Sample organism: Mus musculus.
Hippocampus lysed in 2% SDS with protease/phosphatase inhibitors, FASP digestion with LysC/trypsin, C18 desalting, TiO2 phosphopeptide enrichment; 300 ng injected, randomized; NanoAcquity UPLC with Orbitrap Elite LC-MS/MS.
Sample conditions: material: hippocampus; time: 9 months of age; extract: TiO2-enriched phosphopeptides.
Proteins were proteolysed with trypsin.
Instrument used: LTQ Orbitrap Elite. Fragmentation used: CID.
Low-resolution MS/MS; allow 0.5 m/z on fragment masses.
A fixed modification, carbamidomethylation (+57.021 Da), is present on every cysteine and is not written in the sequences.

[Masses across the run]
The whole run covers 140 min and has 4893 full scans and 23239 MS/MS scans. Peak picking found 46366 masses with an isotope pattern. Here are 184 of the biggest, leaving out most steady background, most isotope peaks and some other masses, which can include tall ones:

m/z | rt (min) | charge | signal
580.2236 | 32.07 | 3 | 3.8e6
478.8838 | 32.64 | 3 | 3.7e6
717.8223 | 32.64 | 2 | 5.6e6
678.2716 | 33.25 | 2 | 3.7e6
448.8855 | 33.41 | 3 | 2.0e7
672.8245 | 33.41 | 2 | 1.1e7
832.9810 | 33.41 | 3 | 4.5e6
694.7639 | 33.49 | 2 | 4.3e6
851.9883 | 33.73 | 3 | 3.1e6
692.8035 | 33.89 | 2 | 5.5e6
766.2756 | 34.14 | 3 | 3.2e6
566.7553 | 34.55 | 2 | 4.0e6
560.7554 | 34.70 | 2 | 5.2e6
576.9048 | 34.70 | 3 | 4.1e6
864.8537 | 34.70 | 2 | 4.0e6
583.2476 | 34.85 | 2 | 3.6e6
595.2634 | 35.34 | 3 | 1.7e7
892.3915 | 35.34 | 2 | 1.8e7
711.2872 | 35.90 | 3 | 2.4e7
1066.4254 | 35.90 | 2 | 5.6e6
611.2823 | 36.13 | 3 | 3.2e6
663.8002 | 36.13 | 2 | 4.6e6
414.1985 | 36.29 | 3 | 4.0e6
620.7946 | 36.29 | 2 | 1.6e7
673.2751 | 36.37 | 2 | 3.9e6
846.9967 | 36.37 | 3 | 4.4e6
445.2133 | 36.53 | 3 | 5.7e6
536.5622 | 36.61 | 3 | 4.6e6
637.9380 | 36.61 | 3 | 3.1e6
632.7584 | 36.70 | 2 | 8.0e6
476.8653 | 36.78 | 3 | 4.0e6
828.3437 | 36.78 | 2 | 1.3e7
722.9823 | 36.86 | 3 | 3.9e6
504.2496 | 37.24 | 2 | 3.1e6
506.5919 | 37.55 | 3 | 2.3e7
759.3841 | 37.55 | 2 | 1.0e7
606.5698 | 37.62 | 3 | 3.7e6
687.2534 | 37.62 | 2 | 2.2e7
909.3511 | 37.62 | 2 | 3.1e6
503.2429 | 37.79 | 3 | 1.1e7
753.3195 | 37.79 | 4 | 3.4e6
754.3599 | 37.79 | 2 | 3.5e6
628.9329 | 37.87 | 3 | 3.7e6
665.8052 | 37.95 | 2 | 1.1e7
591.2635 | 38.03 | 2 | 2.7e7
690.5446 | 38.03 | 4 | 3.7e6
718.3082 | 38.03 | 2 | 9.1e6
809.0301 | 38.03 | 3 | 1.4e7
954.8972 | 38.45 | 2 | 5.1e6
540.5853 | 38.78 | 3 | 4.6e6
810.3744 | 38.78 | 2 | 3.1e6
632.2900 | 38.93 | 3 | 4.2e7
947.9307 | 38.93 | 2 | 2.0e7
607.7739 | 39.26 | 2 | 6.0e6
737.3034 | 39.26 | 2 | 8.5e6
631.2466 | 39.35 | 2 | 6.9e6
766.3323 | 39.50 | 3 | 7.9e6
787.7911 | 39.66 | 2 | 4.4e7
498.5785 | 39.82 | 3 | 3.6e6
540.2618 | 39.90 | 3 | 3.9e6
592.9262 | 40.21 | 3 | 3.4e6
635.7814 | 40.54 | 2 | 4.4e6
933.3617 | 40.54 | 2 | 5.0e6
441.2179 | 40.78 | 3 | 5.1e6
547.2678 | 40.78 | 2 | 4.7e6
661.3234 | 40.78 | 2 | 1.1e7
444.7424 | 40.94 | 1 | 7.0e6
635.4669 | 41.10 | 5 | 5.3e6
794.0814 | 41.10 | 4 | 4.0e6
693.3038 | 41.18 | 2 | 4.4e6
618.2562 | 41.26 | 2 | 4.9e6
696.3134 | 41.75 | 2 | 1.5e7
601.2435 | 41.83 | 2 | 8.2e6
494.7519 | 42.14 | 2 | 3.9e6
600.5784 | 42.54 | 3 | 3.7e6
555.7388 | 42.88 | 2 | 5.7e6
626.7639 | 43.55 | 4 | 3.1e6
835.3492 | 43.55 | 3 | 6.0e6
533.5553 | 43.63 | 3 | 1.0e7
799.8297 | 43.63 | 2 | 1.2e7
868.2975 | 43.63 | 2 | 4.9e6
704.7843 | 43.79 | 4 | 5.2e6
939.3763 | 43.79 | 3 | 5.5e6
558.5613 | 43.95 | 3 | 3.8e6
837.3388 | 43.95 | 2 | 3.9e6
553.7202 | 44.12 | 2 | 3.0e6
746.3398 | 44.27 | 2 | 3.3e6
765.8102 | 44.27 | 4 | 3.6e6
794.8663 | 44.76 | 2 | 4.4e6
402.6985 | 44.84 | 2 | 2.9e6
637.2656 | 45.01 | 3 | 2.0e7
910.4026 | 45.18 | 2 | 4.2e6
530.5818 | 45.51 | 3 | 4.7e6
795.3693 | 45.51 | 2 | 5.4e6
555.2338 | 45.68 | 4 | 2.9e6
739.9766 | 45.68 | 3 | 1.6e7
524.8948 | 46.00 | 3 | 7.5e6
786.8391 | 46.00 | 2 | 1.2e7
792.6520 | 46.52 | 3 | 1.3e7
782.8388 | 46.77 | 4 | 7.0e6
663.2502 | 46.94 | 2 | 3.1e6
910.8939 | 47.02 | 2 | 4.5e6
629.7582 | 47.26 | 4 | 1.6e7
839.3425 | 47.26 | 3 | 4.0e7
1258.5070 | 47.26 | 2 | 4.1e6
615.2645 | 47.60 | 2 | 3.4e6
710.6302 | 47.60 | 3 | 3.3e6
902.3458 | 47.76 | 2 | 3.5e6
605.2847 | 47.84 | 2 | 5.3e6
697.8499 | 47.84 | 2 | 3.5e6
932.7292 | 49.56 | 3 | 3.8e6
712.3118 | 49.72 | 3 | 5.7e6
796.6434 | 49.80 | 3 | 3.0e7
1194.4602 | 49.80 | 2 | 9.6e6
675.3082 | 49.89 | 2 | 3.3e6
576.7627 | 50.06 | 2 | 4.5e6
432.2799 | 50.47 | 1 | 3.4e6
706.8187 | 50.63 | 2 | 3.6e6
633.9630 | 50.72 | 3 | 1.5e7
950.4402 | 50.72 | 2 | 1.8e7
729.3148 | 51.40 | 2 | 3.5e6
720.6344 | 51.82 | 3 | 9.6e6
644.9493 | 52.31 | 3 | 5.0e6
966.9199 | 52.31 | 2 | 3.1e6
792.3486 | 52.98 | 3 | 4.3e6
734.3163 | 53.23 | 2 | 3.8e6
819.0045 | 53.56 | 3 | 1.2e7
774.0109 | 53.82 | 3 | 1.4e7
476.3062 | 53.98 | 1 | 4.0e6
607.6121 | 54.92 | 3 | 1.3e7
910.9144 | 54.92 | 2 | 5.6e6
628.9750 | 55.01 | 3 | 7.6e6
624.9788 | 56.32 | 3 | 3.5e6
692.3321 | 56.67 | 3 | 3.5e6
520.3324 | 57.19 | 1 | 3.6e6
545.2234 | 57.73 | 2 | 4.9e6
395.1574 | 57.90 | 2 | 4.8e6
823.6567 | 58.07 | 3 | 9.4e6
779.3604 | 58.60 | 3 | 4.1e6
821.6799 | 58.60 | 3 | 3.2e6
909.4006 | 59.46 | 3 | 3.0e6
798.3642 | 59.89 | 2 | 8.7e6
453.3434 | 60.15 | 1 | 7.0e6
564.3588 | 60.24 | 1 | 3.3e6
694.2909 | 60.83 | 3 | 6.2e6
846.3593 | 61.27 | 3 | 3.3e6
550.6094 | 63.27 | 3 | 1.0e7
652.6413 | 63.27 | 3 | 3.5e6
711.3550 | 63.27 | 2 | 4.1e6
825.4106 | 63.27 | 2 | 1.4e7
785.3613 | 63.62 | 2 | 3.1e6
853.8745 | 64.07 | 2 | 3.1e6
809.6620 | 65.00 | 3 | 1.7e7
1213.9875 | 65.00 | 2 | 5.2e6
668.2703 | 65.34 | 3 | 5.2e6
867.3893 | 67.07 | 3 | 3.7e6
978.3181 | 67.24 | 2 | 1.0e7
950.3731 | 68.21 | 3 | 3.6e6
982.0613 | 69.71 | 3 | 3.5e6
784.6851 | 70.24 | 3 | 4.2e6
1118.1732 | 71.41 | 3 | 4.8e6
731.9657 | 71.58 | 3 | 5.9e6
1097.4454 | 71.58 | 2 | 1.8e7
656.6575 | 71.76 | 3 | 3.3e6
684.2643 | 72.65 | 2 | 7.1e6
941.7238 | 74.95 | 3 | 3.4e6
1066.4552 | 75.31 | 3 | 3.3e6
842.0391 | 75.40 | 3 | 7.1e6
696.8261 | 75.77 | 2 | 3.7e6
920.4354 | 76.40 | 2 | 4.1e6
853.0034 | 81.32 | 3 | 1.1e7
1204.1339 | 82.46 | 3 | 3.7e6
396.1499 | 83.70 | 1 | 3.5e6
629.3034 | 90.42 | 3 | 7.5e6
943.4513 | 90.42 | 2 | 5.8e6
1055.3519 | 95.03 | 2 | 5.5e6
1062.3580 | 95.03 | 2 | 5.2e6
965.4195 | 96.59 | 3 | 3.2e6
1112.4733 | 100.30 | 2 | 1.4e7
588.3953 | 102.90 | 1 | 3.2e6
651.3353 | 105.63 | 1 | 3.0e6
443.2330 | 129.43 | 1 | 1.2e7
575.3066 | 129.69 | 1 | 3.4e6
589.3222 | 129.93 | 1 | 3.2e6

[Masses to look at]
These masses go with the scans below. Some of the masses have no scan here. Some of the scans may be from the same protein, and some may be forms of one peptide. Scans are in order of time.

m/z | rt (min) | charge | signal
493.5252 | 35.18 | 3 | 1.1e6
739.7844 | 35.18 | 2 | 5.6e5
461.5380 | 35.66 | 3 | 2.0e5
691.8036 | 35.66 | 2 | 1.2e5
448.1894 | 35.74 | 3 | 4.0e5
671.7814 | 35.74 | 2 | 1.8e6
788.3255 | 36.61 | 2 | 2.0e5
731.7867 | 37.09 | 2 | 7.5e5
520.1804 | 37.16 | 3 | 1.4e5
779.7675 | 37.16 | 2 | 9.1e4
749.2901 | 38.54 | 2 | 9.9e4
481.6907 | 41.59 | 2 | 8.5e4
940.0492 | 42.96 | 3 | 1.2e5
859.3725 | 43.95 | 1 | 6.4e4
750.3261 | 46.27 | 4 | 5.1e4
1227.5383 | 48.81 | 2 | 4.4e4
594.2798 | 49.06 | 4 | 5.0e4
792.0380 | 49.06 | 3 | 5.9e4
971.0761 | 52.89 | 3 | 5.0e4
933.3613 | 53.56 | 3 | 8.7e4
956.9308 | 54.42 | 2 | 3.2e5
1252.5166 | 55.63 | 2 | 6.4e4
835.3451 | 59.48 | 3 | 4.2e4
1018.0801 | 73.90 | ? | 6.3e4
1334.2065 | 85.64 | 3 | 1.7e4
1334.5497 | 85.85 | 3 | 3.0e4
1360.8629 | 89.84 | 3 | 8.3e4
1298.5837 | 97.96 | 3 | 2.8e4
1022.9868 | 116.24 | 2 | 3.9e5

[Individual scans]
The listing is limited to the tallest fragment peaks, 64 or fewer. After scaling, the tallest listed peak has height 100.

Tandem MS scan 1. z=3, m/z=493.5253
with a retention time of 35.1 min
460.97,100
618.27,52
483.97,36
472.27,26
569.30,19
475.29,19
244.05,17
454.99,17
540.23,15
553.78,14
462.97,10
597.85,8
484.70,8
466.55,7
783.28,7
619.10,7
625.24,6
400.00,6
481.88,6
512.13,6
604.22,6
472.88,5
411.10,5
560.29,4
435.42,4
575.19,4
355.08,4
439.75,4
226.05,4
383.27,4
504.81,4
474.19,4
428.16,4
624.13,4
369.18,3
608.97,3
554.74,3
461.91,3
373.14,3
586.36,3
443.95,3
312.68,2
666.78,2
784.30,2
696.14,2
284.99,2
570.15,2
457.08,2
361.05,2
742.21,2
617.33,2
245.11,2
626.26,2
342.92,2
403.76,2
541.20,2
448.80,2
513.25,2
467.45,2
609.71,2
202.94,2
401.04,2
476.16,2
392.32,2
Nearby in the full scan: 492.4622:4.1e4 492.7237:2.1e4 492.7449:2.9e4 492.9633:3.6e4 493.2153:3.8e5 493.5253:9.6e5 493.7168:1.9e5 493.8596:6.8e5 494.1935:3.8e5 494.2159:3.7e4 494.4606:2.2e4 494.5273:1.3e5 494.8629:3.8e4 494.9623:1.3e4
Peak labels:
460.97: parent-H3PO4^3
618.27: b10^2
569.30: b10-H3PO4^2
244.05: y2 or b4^2
540.23: y9^2
553.78: b9^2
400.00: b3
575.19: y5
504.81: b9-H3PO4^2
624.13: b5
373.14: y3
284.99: b2
742.21: y6
401.04: b3 isotope
Assignment: M[Oxidation]HDSHLS[Phospho]SDEPK
Confidence in the match: good
Source protein: Excitatory amino acid transporter 2 (Slc1a2, P43006)

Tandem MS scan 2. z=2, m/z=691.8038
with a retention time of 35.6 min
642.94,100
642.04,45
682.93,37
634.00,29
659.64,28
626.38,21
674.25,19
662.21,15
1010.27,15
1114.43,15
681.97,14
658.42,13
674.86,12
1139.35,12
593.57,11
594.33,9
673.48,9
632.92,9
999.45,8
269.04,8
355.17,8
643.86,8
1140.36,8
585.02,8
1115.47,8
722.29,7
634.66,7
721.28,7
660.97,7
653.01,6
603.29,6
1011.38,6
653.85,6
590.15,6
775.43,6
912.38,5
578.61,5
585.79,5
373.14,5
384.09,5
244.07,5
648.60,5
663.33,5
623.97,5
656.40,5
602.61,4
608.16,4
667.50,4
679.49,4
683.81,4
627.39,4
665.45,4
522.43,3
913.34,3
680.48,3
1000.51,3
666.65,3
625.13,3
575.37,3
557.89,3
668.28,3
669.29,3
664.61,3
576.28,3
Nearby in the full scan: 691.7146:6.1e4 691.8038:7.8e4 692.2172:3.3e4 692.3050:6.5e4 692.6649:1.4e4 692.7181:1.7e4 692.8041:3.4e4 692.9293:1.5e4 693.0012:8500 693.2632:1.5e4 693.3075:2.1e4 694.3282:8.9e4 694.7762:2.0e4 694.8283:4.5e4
Peak labels:
682.93: parent-H2O^2
626.38: y11^2
662.21: y6
1010.27: b9
1114.43: y10
1139.35: b10
999.45: y9
269.04: b2
355.17: y3-H2O
1140.36: b10 isotope
1115.47: y10 isotope
721.28: b6
1011.38: b9 isotope
590.15: b5-H2O
775.43: y7
912.38: y8
373.14: y3
384.09: b3
244.07: y2
663.33: y6 isotope
608.16: b5
913.34: y8 isotope
1000.51: y9 isotope
Assignment: MHDSHLSSDEPK
Confidence in the match: firm
Source protein: Excitatory amino acid transporter 2 (Slc1a2, P43006)

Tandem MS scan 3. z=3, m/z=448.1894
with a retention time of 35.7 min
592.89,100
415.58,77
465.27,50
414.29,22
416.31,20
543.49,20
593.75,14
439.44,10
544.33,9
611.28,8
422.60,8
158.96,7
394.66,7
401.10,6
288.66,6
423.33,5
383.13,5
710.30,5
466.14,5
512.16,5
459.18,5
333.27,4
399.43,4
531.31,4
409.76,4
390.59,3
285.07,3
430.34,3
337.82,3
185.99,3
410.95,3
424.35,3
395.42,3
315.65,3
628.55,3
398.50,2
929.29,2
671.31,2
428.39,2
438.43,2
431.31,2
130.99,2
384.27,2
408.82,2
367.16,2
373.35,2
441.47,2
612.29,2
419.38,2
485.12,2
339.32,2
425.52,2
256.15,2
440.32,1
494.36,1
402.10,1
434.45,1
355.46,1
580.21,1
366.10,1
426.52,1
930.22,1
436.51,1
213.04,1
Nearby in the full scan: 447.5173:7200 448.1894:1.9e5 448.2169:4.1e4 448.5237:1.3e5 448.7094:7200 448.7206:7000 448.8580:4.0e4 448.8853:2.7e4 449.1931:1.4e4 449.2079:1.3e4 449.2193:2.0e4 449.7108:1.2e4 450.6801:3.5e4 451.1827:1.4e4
Peak labels:
592.89: y9^2
415.58: parent-H3PO4^3
465.27: y7^2
414.29: b4
416.31: y7-H3PO4^2 or y6^2
543.49: y8^2
422.60: b8-H3PO4^2
158.96: b2
401.10: y3
383.13: y3-H2O
333.27: y5^2
929.29: y7
130.99: a2
402.10: y3 isotope
580.21: b6-H3PO4
930.22: y7 isotope
Assignment: SAVRPS[Phospho]PS[Phospho]PER
Confidence in the match: firm
Source protein: Serine/arginine repetitive matrix protein 2 (Srrm2, Q8BTI8)

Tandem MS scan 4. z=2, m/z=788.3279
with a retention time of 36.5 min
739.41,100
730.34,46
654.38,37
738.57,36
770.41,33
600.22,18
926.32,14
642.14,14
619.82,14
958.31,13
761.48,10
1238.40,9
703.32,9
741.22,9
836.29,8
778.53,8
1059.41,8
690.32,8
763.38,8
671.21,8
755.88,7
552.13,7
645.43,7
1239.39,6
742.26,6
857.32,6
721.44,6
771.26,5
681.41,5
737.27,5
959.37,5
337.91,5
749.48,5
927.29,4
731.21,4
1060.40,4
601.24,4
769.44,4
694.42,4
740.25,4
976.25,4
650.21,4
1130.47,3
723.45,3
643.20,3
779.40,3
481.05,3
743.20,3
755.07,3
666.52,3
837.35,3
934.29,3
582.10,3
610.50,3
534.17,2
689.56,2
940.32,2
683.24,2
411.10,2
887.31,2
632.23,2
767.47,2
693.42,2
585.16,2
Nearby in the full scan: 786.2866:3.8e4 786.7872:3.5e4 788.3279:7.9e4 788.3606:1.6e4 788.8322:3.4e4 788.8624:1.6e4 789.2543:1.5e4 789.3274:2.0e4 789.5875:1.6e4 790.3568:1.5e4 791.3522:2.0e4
Peak labels:
739.41: parent-H3PO4^2
654.38: y13-H3PO4^2
926.32: y9
642.14: y6
619.82: y12^2
1238.40: y12
703.32: y13^2
741.22: y7
836.29: b9-H3PO4
552.13: b6-H3PO4
1239.39: y12 isotope
737.27: b8-H3PO4
337.91: b3
927.29: y9 isotope
650.21: b6
481.05: y4-NH3
837.35: b9-H3PO4 isotope
934.29: b9
411.10: y3
632.23: b6-H2O
585.16: y5
Assignment: VAS[Phospho]PSQGQVGSSS[Phospho]PK
Confidence in the match: good
Source protein: Plakophilin-4 (Pkp4, Q68FH0)

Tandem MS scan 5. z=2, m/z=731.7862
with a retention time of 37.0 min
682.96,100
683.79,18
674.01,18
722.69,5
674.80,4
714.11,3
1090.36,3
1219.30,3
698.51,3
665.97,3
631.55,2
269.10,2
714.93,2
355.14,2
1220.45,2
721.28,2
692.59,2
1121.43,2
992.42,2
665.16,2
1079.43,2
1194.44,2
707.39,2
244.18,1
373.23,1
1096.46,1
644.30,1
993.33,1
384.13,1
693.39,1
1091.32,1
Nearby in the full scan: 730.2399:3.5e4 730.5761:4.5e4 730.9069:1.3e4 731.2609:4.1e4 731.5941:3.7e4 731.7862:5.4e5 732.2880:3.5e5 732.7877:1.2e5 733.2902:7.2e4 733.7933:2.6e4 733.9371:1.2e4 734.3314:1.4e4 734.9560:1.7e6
Against scan 1, this peptide measures about 16.00 Da lighter. Recurring here: that scan's y3. Shifted by that mass: that scan's b2 to 269.10, b3 to 384.13.
Peak labels:
682.96: parent-H3PO4^2
722.69: parent-H2O^2
1090.36: b9
1219.30: b10
269.10: b2
1220.45: b10 isotope
721.28: b6
1121.43: b10-H3PO4
992.42: b9-H3PO4
244.18: y2
373.23: y3
1096.46: y10-H3PO4
644.30: y6-H3PO4
993.33: b9-H3PO4 isotope
384.13: b3
1091.32: b9 isotope
Assignment: MHDSHLS[Phospho]SDEPK
Confidence in the match: tentative
Other candidates: MHDSHLSS[Phospho]DEPK (tentative)
Positional isomers that this scan does not fully resolve.
Source protein: Excitatory amino acid transporter 2 (Slc1a2, P43006)

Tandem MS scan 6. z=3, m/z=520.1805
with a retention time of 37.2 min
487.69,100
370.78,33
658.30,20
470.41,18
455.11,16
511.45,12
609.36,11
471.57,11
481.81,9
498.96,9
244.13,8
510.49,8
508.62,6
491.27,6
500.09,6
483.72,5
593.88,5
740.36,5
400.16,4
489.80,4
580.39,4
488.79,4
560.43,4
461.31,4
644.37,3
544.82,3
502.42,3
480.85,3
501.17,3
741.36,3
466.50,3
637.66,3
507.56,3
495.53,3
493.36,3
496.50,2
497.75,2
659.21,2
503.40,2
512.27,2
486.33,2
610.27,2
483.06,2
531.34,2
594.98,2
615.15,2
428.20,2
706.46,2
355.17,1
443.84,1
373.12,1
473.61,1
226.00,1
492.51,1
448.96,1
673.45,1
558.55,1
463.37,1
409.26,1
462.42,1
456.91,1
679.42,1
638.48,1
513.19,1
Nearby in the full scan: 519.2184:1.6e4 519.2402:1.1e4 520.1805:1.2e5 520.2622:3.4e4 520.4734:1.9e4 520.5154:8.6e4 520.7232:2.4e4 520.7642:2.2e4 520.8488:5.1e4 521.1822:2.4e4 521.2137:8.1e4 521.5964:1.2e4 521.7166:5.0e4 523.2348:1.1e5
Against scan 1, the neutral mass is about 79.97 Da heavier. Shared peaks include scan 1's b3. Shifted by that mass, divided by the ion's charge: scan 1's b10^2 to 658.30, y9^2 to 580.39.
Peak labels:
487.69: parent-H3PO4^3
658.30: b10^2
609.36: b10-H3PO4^2
244.13: y2
400.16: b3
580.39: y9^2
644.37: y6-H3PO4
544.82: b9-H3PO4^2
Assignment: M[Oxidation]HDS[Phospho]HLS[Phospho]SDEPK
Confidence in the match: fair
Other candidates: M[Oxidation]HDS[Phospho]HLSS[Phospho]DEPK (speculative)
Positional isomers that this scan does not fully resolve.
Source protein: Excitatory amino acid transporter 2 (Slc1a2, P43006)

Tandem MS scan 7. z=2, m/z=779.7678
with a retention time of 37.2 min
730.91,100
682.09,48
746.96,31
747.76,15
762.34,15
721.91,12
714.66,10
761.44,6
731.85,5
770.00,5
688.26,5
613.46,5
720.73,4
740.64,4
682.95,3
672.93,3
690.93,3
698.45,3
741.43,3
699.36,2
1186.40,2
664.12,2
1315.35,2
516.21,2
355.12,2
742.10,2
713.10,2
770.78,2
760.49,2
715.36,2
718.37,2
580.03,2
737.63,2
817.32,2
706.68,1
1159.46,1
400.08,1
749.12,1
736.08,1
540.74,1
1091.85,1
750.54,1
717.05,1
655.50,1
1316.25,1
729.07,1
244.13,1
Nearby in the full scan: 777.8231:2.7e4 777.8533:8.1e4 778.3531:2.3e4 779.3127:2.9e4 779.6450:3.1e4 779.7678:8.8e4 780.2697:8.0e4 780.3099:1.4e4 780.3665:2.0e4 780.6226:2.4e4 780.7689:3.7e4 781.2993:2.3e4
Peak labels:
730.91: parent-H3PO4^2
1186.40: b9
1315.35: b10
355.12: y3-H2O
1316.25: b10 isotope
Assignment: M[Oxidation]HDS[Phospho]HLSS[Phospho]DEPK
Confidence in the match: fair
Other candidates: M[Oxidation]HDS[Phospho]HLS[Phospho]SDEPK (speculative); M[Oxidation]HDSHLS[Phospho]S[Phospho]DEPK (speculative)
Positional isomers that this scan does not fully resolve.
Source protein: Excitatory amino acid transporter 2 (Slc1a2, P43006)

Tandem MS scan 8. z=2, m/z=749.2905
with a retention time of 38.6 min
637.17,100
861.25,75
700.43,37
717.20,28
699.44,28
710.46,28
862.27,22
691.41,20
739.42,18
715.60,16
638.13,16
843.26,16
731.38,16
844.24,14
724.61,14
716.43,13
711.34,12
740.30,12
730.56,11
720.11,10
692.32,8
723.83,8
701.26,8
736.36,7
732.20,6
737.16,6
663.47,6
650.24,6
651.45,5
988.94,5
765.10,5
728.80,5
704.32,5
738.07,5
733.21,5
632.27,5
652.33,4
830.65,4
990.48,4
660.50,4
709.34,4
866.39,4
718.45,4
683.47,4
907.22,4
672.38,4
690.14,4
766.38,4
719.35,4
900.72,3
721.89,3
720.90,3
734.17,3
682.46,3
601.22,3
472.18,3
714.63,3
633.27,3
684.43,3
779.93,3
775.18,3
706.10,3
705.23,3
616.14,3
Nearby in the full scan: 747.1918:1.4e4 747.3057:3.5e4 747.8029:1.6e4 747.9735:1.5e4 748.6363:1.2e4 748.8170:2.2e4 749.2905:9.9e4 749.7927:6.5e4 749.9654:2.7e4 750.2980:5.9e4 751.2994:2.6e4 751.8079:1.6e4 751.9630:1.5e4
Peak labels:
637.17: y5
861.25: b8
700.43: parent-H3PO4^2
862.27: b8 isotope
638.13: y5 isotope
843.26: b8-H2O
632.27: b6
866.39: y7
Assignment: TSDVNDTQPPQS[Phospho]E
Confidence in the match: good
Source protein: Myosin-10 (Myh10, Q5SV64)

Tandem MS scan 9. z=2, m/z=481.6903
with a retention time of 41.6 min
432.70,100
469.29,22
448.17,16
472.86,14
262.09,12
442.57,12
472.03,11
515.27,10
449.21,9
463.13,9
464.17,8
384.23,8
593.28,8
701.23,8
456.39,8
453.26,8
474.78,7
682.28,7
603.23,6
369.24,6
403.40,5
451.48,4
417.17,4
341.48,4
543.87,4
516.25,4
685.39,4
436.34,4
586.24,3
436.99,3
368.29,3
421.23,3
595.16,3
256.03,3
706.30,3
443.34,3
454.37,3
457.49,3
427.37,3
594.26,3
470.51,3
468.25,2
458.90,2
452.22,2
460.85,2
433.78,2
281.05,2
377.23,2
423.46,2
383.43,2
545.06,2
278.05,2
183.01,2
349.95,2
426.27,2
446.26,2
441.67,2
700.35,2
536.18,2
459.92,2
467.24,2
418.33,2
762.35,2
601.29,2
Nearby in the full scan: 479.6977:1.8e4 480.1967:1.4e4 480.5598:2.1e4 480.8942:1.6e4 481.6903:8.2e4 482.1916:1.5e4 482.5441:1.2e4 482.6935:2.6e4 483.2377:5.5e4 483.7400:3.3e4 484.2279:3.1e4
Peak labels:
432.70: parent-H3PO4^2
448.17: b3
472.86: parent-H2O^2
262.09: y2
515.27: y5
701.23: b6
682.28: y6
603.23: b6-H3PO4
516.25: y5 isotope
281.05: b2
183.01: b2-H3PO4
Assignment: S[Phospho]LS[Phospho]PGVSR
Confidence in the match: speculative
Source protein: Apoptotic chromatin condensation inducer in the nucleus (Acin1, Q9JIX8), if the peptide is right

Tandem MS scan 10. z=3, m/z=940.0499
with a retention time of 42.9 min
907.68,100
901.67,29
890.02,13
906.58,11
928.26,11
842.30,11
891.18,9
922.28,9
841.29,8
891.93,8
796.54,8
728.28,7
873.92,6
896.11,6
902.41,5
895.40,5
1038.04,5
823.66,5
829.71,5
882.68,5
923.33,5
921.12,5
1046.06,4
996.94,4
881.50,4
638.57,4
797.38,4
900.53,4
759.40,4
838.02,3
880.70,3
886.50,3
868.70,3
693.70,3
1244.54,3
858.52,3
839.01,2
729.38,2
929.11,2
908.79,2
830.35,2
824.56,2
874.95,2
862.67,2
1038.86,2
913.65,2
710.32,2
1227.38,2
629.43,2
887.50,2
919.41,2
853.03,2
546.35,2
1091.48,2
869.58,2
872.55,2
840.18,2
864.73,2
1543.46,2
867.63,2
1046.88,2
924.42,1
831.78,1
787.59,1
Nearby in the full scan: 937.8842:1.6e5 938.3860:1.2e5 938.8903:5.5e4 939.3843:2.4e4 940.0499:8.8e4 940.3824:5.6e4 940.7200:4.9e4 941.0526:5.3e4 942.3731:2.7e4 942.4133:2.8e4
Peak labels:
907.68: parent-H3PO4^3
901.67: y24^3
928.26: a9
841.29: b8
796.54: y14^2
728.28: y6
1038.04: y18^2
996.94: b19-H3PO4^2
729.38: y6 isotope
Assignment: DTDSTGS[Phospho]PDRDGMQPSPHEPPYHSK
Confidence in the match: tentative
Other candidates: DTDS[Phospho]TGSPDRDGMQPSPHEPPYHSK (speculative); DT[Phospho]DSTGSPDRDGMQPSPHEPPYHSK (speculative); DTDST[Phospho]GSPDRDGMQPSPHEPPYHSK (speculative)
Positional isomers that this scan does not fully resolve.
Source protein: SH3-containing GRB2-like protein 3-interacting protein 1 (Sgip1, Q8VD37)

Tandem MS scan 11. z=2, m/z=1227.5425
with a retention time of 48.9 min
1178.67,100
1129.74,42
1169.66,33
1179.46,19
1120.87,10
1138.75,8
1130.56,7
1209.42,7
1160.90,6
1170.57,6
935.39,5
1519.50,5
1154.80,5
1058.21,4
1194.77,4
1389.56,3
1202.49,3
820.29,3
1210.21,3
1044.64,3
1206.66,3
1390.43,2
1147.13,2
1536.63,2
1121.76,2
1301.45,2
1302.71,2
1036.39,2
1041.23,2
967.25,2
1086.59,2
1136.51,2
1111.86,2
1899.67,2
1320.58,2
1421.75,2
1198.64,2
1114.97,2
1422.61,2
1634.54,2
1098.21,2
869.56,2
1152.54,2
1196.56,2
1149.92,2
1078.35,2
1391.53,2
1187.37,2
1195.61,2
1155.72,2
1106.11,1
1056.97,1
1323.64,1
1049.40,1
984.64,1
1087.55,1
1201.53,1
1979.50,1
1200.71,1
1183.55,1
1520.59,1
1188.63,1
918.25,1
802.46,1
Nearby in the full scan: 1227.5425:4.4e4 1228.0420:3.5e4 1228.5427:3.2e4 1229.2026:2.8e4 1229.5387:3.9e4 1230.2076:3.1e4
Peak labels:
1178.67: parent-H3PO4^2
935.39: b9
1519.50: y13
1058.21: y20-H3PO4^2
1389.56: b14-H3PO4
820.29: b8
1390.43: b14-H3PO4 isotope
1536.63: y14-H3PO4
1302.71: b13-H2O
1036.39: y9-H3PO4
1520.59: y13 isotope
Assignment: LQHTGPADDGATRS[Phospho]PSIDS[Phospho]IQK
Confidence in the match: tentative
Other candidates: LQHTGPADDGATRS[Phospho]PS[Phospho]IDSIQK (speculative)
Positional isomers that this scan does not fully resolve.
Source protein: Plakophilin-4 (Pkp4, Q68FH0)

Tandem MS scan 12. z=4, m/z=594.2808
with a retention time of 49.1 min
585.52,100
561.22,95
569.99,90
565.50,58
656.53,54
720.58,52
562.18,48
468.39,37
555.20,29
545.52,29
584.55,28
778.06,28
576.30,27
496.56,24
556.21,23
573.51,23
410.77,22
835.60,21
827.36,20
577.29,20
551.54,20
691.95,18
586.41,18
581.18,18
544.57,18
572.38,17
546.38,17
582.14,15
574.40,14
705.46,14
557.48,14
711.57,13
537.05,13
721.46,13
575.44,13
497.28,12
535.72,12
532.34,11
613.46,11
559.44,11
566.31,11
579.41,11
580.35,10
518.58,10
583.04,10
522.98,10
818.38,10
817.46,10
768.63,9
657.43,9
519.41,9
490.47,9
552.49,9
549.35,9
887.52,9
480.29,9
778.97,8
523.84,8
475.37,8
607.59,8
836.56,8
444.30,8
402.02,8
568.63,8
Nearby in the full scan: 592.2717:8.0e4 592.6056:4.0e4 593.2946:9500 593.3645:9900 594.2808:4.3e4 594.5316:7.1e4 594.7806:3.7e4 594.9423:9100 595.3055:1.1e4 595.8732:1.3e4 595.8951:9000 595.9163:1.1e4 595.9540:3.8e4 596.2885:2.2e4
Peak labels:
569.99: parent-H3PO4^4
656.53: y11^2
720.58: y13^2
468.39: b9^2
778.06: y14^2
835.60: y15^2
691.95: y12^2
705.46: b7
532.34: b11^2
887.52: y8
480.29: b4
475.37: y4
Assignment: LQHTGPADDGATRS[Phospho]PSIDSIQK
Confidence in the match: fair
Other candidates: LQHTGPADDGATRSPSIDS[Phospho]IQK (speculative)
Positional isomers that this scan does not fully resolve.
Source protein: Plakophilin-4 (Pkp4, Q68FH0)

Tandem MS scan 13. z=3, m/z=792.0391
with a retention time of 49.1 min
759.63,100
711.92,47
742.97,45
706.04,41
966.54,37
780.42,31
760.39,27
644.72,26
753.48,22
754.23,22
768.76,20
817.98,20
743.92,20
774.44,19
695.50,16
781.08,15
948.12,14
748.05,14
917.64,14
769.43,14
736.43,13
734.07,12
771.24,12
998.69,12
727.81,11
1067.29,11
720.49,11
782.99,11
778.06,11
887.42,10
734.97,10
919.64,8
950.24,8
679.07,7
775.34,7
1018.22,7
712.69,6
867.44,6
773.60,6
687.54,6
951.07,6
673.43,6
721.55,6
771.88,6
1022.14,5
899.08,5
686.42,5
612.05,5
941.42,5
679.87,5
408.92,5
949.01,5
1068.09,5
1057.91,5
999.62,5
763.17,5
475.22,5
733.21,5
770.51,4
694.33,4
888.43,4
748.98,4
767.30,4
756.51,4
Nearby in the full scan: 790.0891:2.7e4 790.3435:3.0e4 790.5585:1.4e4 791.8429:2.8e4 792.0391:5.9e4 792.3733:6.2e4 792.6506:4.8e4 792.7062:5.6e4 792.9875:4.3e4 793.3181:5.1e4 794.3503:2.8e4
Peak labels:
759.63: parent-H3PO4^3
711.92: y20^3
695.50: b14-H3PO4^2
948.12: y18^2
998.69: y19^2
1067.29: y20^2
720.49: y13^2
778.06: y14^2
887.42: y8
919.64: y17^2
1018.22: y20-H3PO4^2
899.08: y18-H3PO4^2
686.42: y6-NH3
475.22: y4
888.43: y8 isotope
Assignment: LQHTGPADDGATRS[Phospho]PSIDSIQK
Confidence in the match: fair
Other candidates: LQHTGPADDGAT[Phospho]RSPSIDSIQK (speculative)
Positional isomers that this scan does not fully resolve.
Source protein: Plakophilin-4 (Pkp4, Q68FH0)

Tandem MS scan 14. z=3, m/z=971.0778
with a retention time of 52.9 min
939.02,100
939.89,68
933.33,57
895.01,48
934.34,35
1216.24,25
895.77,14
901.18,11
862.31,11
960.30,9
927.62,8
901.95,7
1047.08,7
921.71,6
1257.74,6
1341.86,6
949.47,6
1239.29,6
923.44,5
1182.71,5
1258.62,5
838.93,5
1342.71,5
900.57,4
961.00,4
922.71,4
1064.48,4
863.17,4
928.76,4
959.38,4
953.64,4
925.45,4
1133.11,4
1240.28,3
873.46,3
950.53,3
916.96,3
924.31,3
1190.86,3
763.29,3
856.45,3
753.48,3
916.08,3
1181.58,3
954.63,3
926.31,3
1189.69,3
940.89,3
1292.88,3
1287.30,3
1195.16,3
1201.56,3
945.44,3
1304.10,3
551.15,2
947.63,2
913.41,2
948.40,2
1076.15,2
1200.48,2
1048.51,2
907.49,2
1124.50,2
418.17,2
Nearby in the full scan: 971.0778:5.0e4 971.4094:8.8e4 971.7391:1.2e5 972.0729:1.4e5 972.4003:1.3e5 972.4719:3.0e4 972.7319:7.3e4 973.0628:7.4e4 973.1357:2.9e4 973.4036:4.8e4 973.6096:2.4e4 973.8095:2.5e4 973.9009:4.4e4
Peak labels:
933.33: y23^3 or b16-H3PO4^2
862.31: y7
949.47: y8
863.17: y7 isotope
950.53: y8 isotope
763.29: y6
856.45: b14^2
753.48: y13^2
1189.69: b21-H3PO4^2
551.15: y4
1200.48: y10
1124.50: b19^2
418.17: y3-H2O
Assignment: NHRES[Phospho]NSNQCVYAAHNSVVIDECK
Confidence in the match: tentative
Other candidates: NHRESNS[Phospho]NQCVYAAHNSVVIDECK (speculative); NHRESNSNQCVY[Phospho]AAHNSVVIDECK (speculative)
Positional isomers that this scan does not fully resolve.
Source protein: Excitatory amino acid transporter 2 (Slc1a2, P43006)

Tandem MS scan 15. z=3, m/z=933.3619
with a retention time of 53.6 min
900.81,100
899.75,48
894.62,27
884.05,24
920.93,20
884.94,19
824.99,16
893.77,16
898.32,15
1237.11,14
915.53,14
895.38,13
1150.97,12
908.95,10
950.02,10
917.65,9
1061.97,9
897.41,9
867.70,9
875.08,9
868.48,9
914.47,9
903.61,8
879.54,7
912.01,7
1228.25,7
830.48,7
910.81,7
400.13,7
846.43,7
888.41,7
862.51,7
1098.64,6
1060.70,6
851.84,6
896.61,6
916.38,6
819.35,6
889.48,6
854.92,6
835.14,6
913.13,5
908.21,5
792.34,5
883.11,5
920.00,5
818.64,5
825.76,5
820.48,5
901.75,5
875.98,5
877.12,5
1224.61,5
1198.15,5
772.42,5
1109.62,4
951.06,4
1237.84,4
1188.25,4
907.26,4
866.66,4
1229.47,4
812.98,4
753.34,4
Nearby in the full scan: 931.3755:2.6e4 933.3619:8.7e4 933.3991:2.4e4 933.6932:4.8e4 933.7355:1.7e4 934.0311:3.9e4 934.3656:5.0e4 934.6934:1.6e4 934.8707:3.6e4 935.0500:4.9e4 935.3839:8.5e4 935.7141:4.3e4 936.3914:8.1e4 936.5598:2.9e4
Peak labels:
900.81: parent-H3PO4^3
894.62: b17-H3PO4^2
1237.11: y21^2
1150.97: b21-H3PO4^2
1061.97: y18^2
400.13: y3
1060.70: b20-H3PO4^2
851.84: y14^2
772.42: b15-H3PO4^2
1109.62: b20^2
753.34: y6
Assignment: SGT[Phospho]PPRPGS[Phospho]VTNMQADECTAT[Phospho]PQR
Confidence in the match: speculative
Other candidates: SGT[Phospho]PPRPGSVT[Phospho]NMQADECTAT[Phospho]PQR (speculative); S[Phospho]GTPPRPGS[Phospho]VTNMQADECTAT[Phospho]PQR (speculative); S[Phospho]GTPPRPGSVT[Phospho]NMQADECTAT[Phospho]PQR (speculative)
Positional isomers that this scan does not fully resolve.
Source protein: Serine/arginine repetitive matrix protein 2 (Srrm2, Q8BTI8), if the peptide is right

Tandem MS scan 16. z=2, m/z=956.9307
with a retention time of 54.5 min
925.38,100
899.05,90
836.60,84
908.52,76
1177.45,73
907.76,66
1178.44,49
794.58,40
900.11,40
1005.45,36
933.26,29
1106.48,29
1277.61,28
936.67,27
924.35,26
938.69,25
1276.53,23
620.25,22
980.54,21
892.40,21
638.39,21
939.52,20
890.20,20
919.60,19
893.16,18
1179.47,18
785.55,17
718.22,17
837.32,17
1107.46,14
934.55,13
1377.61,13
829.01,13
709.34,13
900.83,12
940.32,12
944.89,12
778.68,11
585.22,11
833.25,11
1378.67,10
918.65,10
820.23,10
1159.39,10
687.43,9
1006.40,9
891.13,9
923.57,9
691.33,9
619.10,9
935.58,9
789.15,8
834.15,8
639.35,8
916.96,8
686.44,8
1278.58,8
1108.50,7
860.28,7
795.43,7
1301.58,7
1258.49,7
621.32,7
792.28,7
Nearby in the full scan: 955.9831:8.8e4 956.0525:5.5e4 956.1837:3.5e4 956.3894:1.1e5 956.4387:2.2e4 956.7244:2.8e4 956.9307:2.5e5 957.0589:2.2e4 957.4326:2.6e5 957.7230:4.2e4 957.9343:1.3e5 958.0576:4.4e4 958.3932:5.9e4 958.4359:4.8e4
Peak labels:
1177.45: y12
907.76: parent-H3PO4^2
1178.44: y12 isotope
1005.45: y10
1106.48: y11
1276.53: y13
638.39: b7-H3PO4
718.22: y7 or b7-H2O
1107.46: y11 isotope
1377.61: b14-NH3
709.34: b8-H3PO4
833.25: y8
1378.67: b14-NH3 isotope
1006.40: y10 isotope
619.10: b6-H2O
639.35: b7-H3PO4 isotope
1258.49: y13-H2O
Assignment: TGSPLT[Phospho]VATGN[Deamidated]DQAATEAK
Confidence in the match: tentative
Source protein: SH3-containing GRB2-like protein 3-interacting protein 1 (Sgip1, Q8VD37), if the peptide is right

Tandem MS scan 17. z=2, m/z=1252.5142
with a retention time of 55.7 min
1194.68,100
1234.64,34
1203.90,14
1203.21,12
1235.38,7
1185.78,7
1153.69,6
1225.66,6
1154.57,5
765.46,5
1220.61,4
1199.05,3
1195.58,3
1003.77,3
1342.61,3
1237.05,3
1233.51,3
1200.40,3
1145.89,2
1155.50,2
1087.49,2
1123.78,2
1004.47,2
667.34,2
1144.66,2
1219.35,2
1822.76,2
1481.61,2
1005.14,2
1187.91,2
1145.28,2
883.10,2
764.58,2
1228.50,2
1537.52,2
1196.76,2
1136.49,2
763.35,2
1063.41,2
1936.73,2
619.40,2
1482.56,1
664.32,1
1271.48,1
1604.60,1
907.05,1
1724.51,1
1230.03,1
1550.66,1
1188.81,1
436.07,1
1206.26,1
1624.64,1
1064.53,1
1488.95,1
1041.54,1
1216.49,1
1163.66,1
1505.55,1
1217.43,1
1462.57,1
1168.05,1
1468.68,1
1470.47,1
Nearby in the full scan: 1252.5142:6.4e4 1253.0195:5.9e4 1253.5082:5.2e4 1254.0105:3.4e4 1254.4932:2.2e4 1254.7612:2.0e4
Peak labels:
1203.90: parent-H3PO4^2
1003.77: y17^2
1342.61: y12
1233.51: b10
1200.40: y10
1087.49: y18^2
Assignment: ESNS[Phospho]NQCVYAAHNSVVIDECK
Confidence in the match: fair
Other candidates: ES[Phospho]NSNQCVYAAHNSVVIDECK (speculative)
Positional isomers that this scan does not fully resolve.
Source protein: Excitatory amino acid transporter 2 (Slc1a2, P43006)

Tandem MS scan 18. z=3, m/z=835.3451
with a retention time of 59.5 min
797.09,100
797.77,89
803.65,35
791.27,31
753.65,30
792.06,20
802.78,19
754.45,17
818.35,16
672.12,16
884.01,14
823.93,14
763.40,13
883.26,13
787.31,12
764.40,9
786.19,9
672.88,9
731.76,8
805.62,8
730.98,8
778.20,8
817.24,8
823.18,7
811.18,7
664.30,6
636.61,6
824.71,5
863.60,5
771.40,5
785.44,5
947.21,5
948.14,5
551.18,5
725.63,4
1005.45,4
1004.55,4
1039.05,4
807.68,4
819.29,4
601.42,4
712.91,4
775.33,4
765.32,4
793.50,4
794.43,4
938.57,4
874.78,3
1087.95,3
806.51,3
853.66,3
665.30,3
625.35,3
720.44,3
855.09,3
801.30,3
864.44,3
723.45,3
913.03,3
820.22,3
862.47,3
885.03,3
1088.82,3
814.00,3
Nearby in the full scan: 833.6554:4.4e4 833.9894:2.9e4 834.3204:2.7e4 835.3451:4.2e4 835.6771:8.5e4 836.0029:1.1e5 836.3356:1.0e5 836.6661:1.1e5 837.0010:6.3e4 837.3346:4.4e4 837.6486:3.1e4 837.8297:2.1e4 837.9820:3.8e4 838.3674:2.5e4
Peak labels:
753.65: y13^2
672.12: y12^2
763.40: y6
883.26: b7-NH3 or y15^2
664.30: y5
551.18: y4
665.30: y5 isotope
Assignment: ESNS[Phospho]NQCVYAAHNSVVIDECK
Confidence in the match: tentative
Other candidates: ES[Phospho]NSNQCVYAAHNSVVIDECK (tentative)
Positional isomers that this scan does not fully resolve.
Source protein: Excitatory amino acid transporter 2 (Slc1a2, P43006)

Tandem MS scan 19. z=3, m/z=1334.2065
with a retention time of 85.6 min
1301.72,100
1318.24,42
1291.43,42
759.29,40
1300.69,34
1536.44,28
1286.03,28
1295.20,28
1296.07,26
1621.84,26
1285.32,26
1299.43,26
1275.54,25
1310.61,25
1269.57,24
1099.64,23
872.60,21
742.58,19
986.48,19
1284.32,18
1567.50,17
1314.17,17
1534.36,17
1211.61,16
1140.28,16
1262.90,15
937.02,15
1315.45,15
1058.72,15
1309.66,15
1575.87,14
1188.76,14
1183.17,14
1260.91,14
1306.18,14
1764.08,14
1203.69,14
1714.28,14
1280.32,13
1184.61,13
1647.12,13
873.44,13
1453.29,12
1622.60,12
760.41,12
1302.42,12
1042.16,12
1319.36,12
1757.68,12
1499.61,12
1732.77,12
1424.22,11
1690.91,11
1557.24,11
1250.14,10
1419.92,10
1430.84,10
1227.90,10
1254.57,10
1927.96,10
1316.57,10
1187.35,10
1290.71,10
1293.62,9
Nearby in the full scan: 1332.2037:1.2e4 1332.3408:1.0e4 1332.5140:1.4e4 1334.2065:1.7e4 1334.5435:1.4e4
Peak labels:
1301.72: parent-H3PO4^3
759.29: y7
1536.44: y28^2
1621.84: b28^2
1099.64: y10
872.60: y8
986.48: y9
1764.08: y31^2
1714.28: b31-H3PO4^2
873.44: y8 isotope
760.41: y7 isotope
1302.42: b23-H3PO4^2
1757.68: b32-H3PO4^2 or b14
1424.22: y26^2
1187.35: y22^2
Assignment: DETEYEYS[Phospho]GSEEEEEENDSGEPSSILNLPGESTLR
Confidence in the match: speculative
Other candidates: DET[Phospho]EYEYSGSEEEEEENDSGEPSSILNLPGESTLR (speculative); DETEYEY[Phospho]SGSEEEEEENDSGEPSSILNLPGESTLR (speculative); DETEY[Phospho]EYSGSEEEEEENDSGEPSSILNLPGESTLR (speculative)
Positional isomers that this scan does not fully resolve.
Source protein: Traf2 and NCK-interacting protein kinase (Tnik, P83510), if the peptide is right

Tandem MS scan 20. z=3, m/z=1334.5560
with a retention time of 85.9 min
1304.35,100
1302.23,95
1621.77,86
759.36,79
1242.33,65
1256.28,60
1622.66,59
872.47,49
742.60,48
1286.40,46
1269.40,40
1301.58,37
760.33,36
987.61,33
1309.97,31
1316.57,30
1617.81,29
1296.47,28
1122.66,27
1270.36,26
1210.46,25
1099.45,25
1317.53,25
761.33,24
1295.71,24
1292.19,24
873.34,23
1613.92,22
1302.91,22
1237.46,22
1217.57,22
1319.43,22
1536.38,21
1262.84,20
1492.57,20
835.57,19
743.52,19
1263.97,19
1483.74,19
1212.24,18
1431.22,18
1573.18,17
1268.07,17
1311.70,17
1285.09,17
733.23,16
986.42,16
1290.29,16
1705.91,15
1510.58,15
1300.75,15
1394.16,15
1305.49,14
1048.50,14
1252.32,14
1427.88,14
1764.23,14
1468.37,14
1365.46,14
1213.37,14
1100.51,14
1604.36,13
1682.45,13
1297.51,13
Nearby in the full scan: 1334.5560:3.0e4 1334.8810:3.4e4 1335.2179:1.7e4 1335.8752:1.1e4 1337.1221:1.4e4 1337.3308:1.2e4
Peak labels:
1621.77: b28^2
759.36: y7
872.47: y8
742.60: y14^2
1301.58: parent-H3PO4^3
760.33: y7 isotope
1316.57: y24^2
1617.81: y29^2
1122.66: y21^2
1210.46: b21-H3PO4^2
1099.45: y10
873.34: y8 isotope
1536.38: y28^2
1492.57: y27^2
835.57: y16^2
1483.74: y14
986.42: y9
1764.23: y31^2
1100.51: y10 isotope
1682.45: y30^2
Assignment: DETEYEYSGS[Phospho]EEEEEENDSGEPSSILNLPGESTLR at M+1
Confidence in the match: tentative
Other candidates: DETEYEYS[Phospho]GSEEEEEENDSGEPSSILNLPGESTLR at M+1 (speculative); DETEYEYSGS[Phospho]EEEEEEN[Deamidated]DSGEPSSILNLPGESTLR (speculative); DET[Phospho]EYEYSGSEEEEEENDSGEPSSILNLPGESTLR at M+1 (speculative)
Source protein: Traf2 and NCK-interacting protein kinase (Tnik, P83510), if the peptide is right

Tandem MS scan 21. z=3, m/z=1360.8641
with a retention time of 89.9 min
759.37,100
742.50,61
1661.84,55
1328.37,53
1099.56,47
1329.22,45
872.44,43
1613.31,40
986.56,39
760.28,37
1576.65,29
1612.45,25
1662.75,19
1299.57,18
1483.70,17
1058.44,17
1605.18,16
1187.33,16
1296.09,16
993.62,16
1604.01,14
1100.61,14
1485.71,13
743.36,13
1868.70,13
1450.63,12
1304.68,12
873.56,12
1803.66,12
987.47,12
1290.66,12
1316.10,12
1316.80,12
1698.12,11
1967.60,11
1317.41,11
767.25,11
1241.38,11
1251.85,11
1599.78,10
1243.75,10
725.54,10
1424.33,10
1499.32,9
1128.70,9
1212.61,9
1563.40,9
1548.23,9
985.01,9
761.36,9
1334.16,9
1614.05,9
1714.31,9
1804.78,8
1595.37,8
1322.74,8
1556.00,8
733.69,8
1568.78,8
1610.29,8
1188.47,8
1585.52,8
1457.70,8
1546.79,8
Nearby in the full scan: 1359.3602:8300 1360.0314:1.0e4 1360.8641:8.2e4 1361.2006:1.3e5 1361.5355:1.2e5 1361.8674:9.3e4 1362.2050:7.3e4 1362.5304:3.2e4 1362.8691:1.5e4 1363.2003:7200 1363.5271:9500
Peak labels:
759.37: y7
742.50: y14^2
1661.84: b28^2
1328.37: parent-H3PO4^3
1099.56: y10
872.44: y8
986.56: y9
760.28: y7 isotope
1299.57: y12 or b21^2
1483.70: y14
1058.44: y20^2
1605.18: b27^2
1187.33: y22^2
993.62: y19^2
1100.61: y10 isotope
1868.70: y32^2 or b15-H3PO4
873.56: y8 isotope
987.47: y9 isotope
1316.10: y24^2
767.25: b6
1251.85: y23^2
1499.32: b26-H3PO4^2
1212.61: y11
1548.23: b26^2
1556.00: b27-H3PO4^2
1610.29: b13-H3PO4
Assignment: DETEYEYS[Phospho]GS[Phospho]EEEEEENDSGEPSSILNLPGESTLR
Confidence in the match: speculative
Other candidates: DETEYEY[Phospho]S[Phospho]GSEEEEEENDSGEPSSILNLPGESTLR (speculative); DET[Phospho]EYEYS[Phospho]GSEEEEEENDSGEPSSILNLPGESTLR (speculative); DETEY[Phospho]EYS[Phospho]GSEEEEEENDSGEPSSILNLPGESTLR (speculative)
Positional isomers that this scan does not fully resolve.
Source protein: Traf2 and NCK-interacting protein kinase (Tnik, P83510), if the peptide is right

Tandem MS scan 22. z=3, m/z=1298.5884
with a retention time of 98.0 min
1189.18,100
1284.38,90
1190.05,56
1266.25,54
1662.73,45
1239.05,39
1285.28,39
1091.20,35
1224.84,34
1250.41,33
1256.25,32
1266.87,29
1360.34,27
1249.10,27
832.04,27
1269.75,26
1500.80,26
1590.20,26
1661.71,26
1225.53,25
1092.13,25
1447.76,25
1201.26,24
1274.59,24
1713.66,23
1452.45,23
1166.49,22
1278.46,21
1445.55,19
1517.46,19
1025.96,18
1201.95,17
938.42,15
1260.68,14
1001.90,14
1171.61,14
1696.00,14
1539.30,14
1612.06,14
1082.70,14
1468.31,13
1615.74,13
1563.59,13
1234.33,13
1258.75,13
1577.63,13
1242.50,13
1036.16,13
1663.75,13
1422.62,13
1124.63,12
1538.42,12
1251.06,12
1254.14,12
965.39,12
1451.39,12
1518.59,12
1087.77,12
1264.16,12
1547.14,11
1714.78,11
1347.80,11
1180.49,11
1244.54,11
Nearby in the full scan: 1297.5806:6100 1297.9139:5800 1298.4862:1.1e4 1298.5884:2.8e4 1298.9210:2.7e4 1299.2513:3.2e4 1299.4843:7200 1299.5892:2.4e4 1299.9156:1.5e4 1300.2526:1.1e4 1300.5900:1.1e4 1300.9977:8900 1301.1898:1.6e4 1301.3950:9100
Peak labels:
1189.18: y22^2
1266.25: parent-H3PO4^3
1091.20: y20^2
1224.84: y23^2
1661.71: y15
1713.66: b17
1517.46: b15
1615.74: b17-H3PO4
965.39: y9
1518.59: b15 isotope
1714.78: b17 isotope
Assignment: S[Phospho]ITNSTLTSTGSSEAPVSFDGLPLEEEVMEGDGSLEK
Confidence in the match: speculative
Other candidates: SITNS[Phospho]TLTSTGSSEAPVSFDGLPLEEEVMEGDGSLEK (speculative); SITNSTLTS[Phospho]TGSSEAPVSFDGLPLEEEVMEGDGSLEK (speculative); SITNSTLTSTGS[Phospho]SEAPVSFDGLPLEEEVMEGDGSLEK (speculative)
Positional isomers that this scan does not fully resolve.
Source protein: Protein Aster-B (Gramd1b, Q80TI0), if the peptide is right

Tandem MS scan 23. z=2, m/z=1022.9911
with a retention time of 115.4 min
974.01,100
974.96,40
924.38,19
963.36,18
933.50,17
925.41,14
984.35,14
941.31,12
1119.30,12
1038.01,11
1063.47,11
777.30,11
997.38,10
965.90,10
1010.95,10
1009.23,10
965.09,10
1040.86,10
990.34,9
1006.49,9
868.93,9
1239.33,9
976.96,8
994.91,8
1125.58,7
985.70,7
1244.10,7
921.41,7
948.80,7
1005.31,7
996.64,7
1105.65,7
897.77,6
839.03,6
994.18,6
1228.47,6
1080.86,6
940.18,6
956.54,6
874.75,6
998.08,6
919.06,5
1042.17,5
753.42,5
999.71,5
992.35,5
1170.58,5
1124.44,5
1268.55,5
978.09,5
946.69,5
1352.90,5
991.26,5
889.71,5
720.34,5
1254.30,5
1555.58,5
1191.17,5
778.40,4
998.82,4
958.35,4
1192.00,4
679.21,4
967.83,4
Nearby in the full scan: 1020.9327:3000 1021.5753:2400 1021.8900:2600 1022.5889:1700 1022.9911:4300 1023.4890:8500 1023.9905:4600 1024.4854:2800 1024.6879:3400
Peak labels:
974.01: parent-H3PO4^2
924.38: y8
925.41: y8 isotope
777.30: y7
990.34: b9-H2O
868.93: y16-H3PO4^2
1239.33: y11
921.41: b8
1170.58: b11-H3PO4
1124.44: y10
1268.55: b11
991.26: b9-H2O isotope
720.34: y6
679.21: y7-H3PO4
Assignment: LPS[Phospho]ISDLDSIFGPVLS[Phospho]PK
Confidence in the match: tentative
Other candidates: LPSIS[Phospho]DLDSIFGPVLS[Phospho]PK (speculative)
Positional isomers that this scan does not fully resolve.
Source protein: SH3-containing GRB2-like protein 3-interacting protein 1 (Sgip1, Q8VD37)

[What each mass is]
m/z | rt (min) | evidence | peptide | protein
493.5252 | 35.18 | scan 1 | M[Oxidation]HDSHLS[Phospho]SDEPK | Slc1a2
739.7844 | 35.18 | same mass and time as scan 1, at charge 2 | M[Oxidation]HDSHLS[Phospho]SDEPK | Slc1a2
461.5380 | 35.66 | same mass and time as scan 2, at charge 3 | MHDSHLSSDEPK | Slc1a2
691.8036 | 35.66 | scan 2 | MHDSHLSSDEPK | Slc1a2
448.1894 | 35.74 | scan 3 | SAVRPS[Phospho]PS[Phospho]PER | Srrm2
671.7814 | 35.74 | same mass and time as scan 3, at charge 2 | SAVRPS[Phospho]PS[Phospho]PER | Srrm2
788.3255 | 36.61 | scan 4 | VAS[Phospho]PSQGQVGSSS[Phospho]PK | Pkp4
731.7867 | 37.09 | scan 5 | MHDSHLS[Phospho]SDEPK (site uncertain) | Slc1a2
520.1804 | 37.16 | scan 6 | M[Oxidation]HDS[Phospho]HLS[Phospho]SDEPK (site uncertain) | Slc1a2
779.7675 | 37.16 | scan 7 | M[Oxidation]HDS[Phospho]HLSS[Phospho]DEPK (site uncertain) | Slc1a2
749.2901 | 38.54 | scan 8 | TSDVNDTQPPQS[Phospho]E | Myh10
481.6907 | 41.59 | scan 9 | S[Phospho]LS[Phospho]PGVSR (only a guess) | Acin1, if the peptide is right
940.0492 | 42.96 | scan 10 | DTDSTGS[Phospho]PDRDGMQPSPHEPPYHSK (site uncertain) | Sgip1
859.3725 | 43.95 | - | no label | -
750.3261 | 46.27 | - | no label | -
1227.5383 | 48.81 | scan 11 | LQHTGPADDGATRS[Phospho]PSIDS[Phospho]IQK (site uncertain) | Pkp4
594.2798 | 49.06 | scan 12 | LQHTGPADDGATRS[Phospho]PSIDSIQK (site uncertain) | Pkp4
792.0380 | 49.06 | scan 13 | LQHTGPADDGATRS[Phospho]PSIDSIQK (site uncertain) | Pkp4
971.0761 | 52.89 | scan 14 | NHRES[Phospho]NSNQCVYAAHNSVVIDECK (site uncertain) | Slc1a2
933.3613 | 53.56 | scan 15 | SGT[Phospho]PPRPGS[Phospho]VTNMQADECTAT[Phospho]PQR (only a guess) | Srrm2, if the peptide is right
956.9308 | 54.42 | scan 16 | TGSPLT[Phospho]VATGN[Deamidated]DQAATEAK (only a guess) | Sgip1, if the peptide is right
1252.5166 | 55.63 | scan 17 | ESNS[Phospho]NQCVYAAHNSVVIDECK (site uncertain) | Slc1a2
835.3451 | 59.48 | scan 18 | ESNS[Phospho]NQCVYAAHNSVVIDECK (site uncertain) | Slc1a2
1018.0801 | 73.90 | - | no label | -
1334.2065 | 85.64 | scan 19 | DETEYEYS[Phospho]GSEEEEEENDSGEPSSILNLPGESTLR (only a guess) | Tnik, if the peptide is right
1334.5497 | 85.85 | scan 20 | DETEYEYSGS[Phospho]EEEEEENDSGEPSSILNLPGESTLR at M+1 (only a guess) | Tnik, if the peptide is right
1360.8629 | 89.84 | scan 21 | DETEYEYS[Phospho]GS[Phospho]EEEEEENDSGEPSSILNLPGESTLR (only a guess) | Tnik, if the peptide is right
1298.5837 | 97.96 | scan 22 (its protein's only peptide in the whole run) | S[Phospho]ITNSTLTSTGSSEAPVSFDGLPLEEEVMEGDGSLEK (only a guess) | Gramd1b, if the peptide is right (rests on one peptide)
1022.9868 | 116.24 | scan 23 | LPS[Phospho]ISDLDSIFGPVLS[Phospho]PK (site uncertain) | Sgip1

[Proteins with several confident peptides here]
- Scans 1, 2, 5, 6, 7, 14, 17 and 18: 3 peptides of Excitatory amino acid transporter 2 (Slc1a2, P43006). These scans cover residues 18-29 and 526-549 of its 572 residues.
- Scans 4, 11, 12 and 13: 2 peptides of Plakophilin-4 (Pkp4, Q68FH0). These scans cover residues 324-338 and 496-517 of its 1190 residues.
- Scans 10 and 23: 2 peptides of SH3-containing GRB2-like protein 3-interacting protein 1 (Sgip1, Q8VD37). These scans cover residues 21-45 and 285-302 of its 806 residues. Scan 16 may belong here too.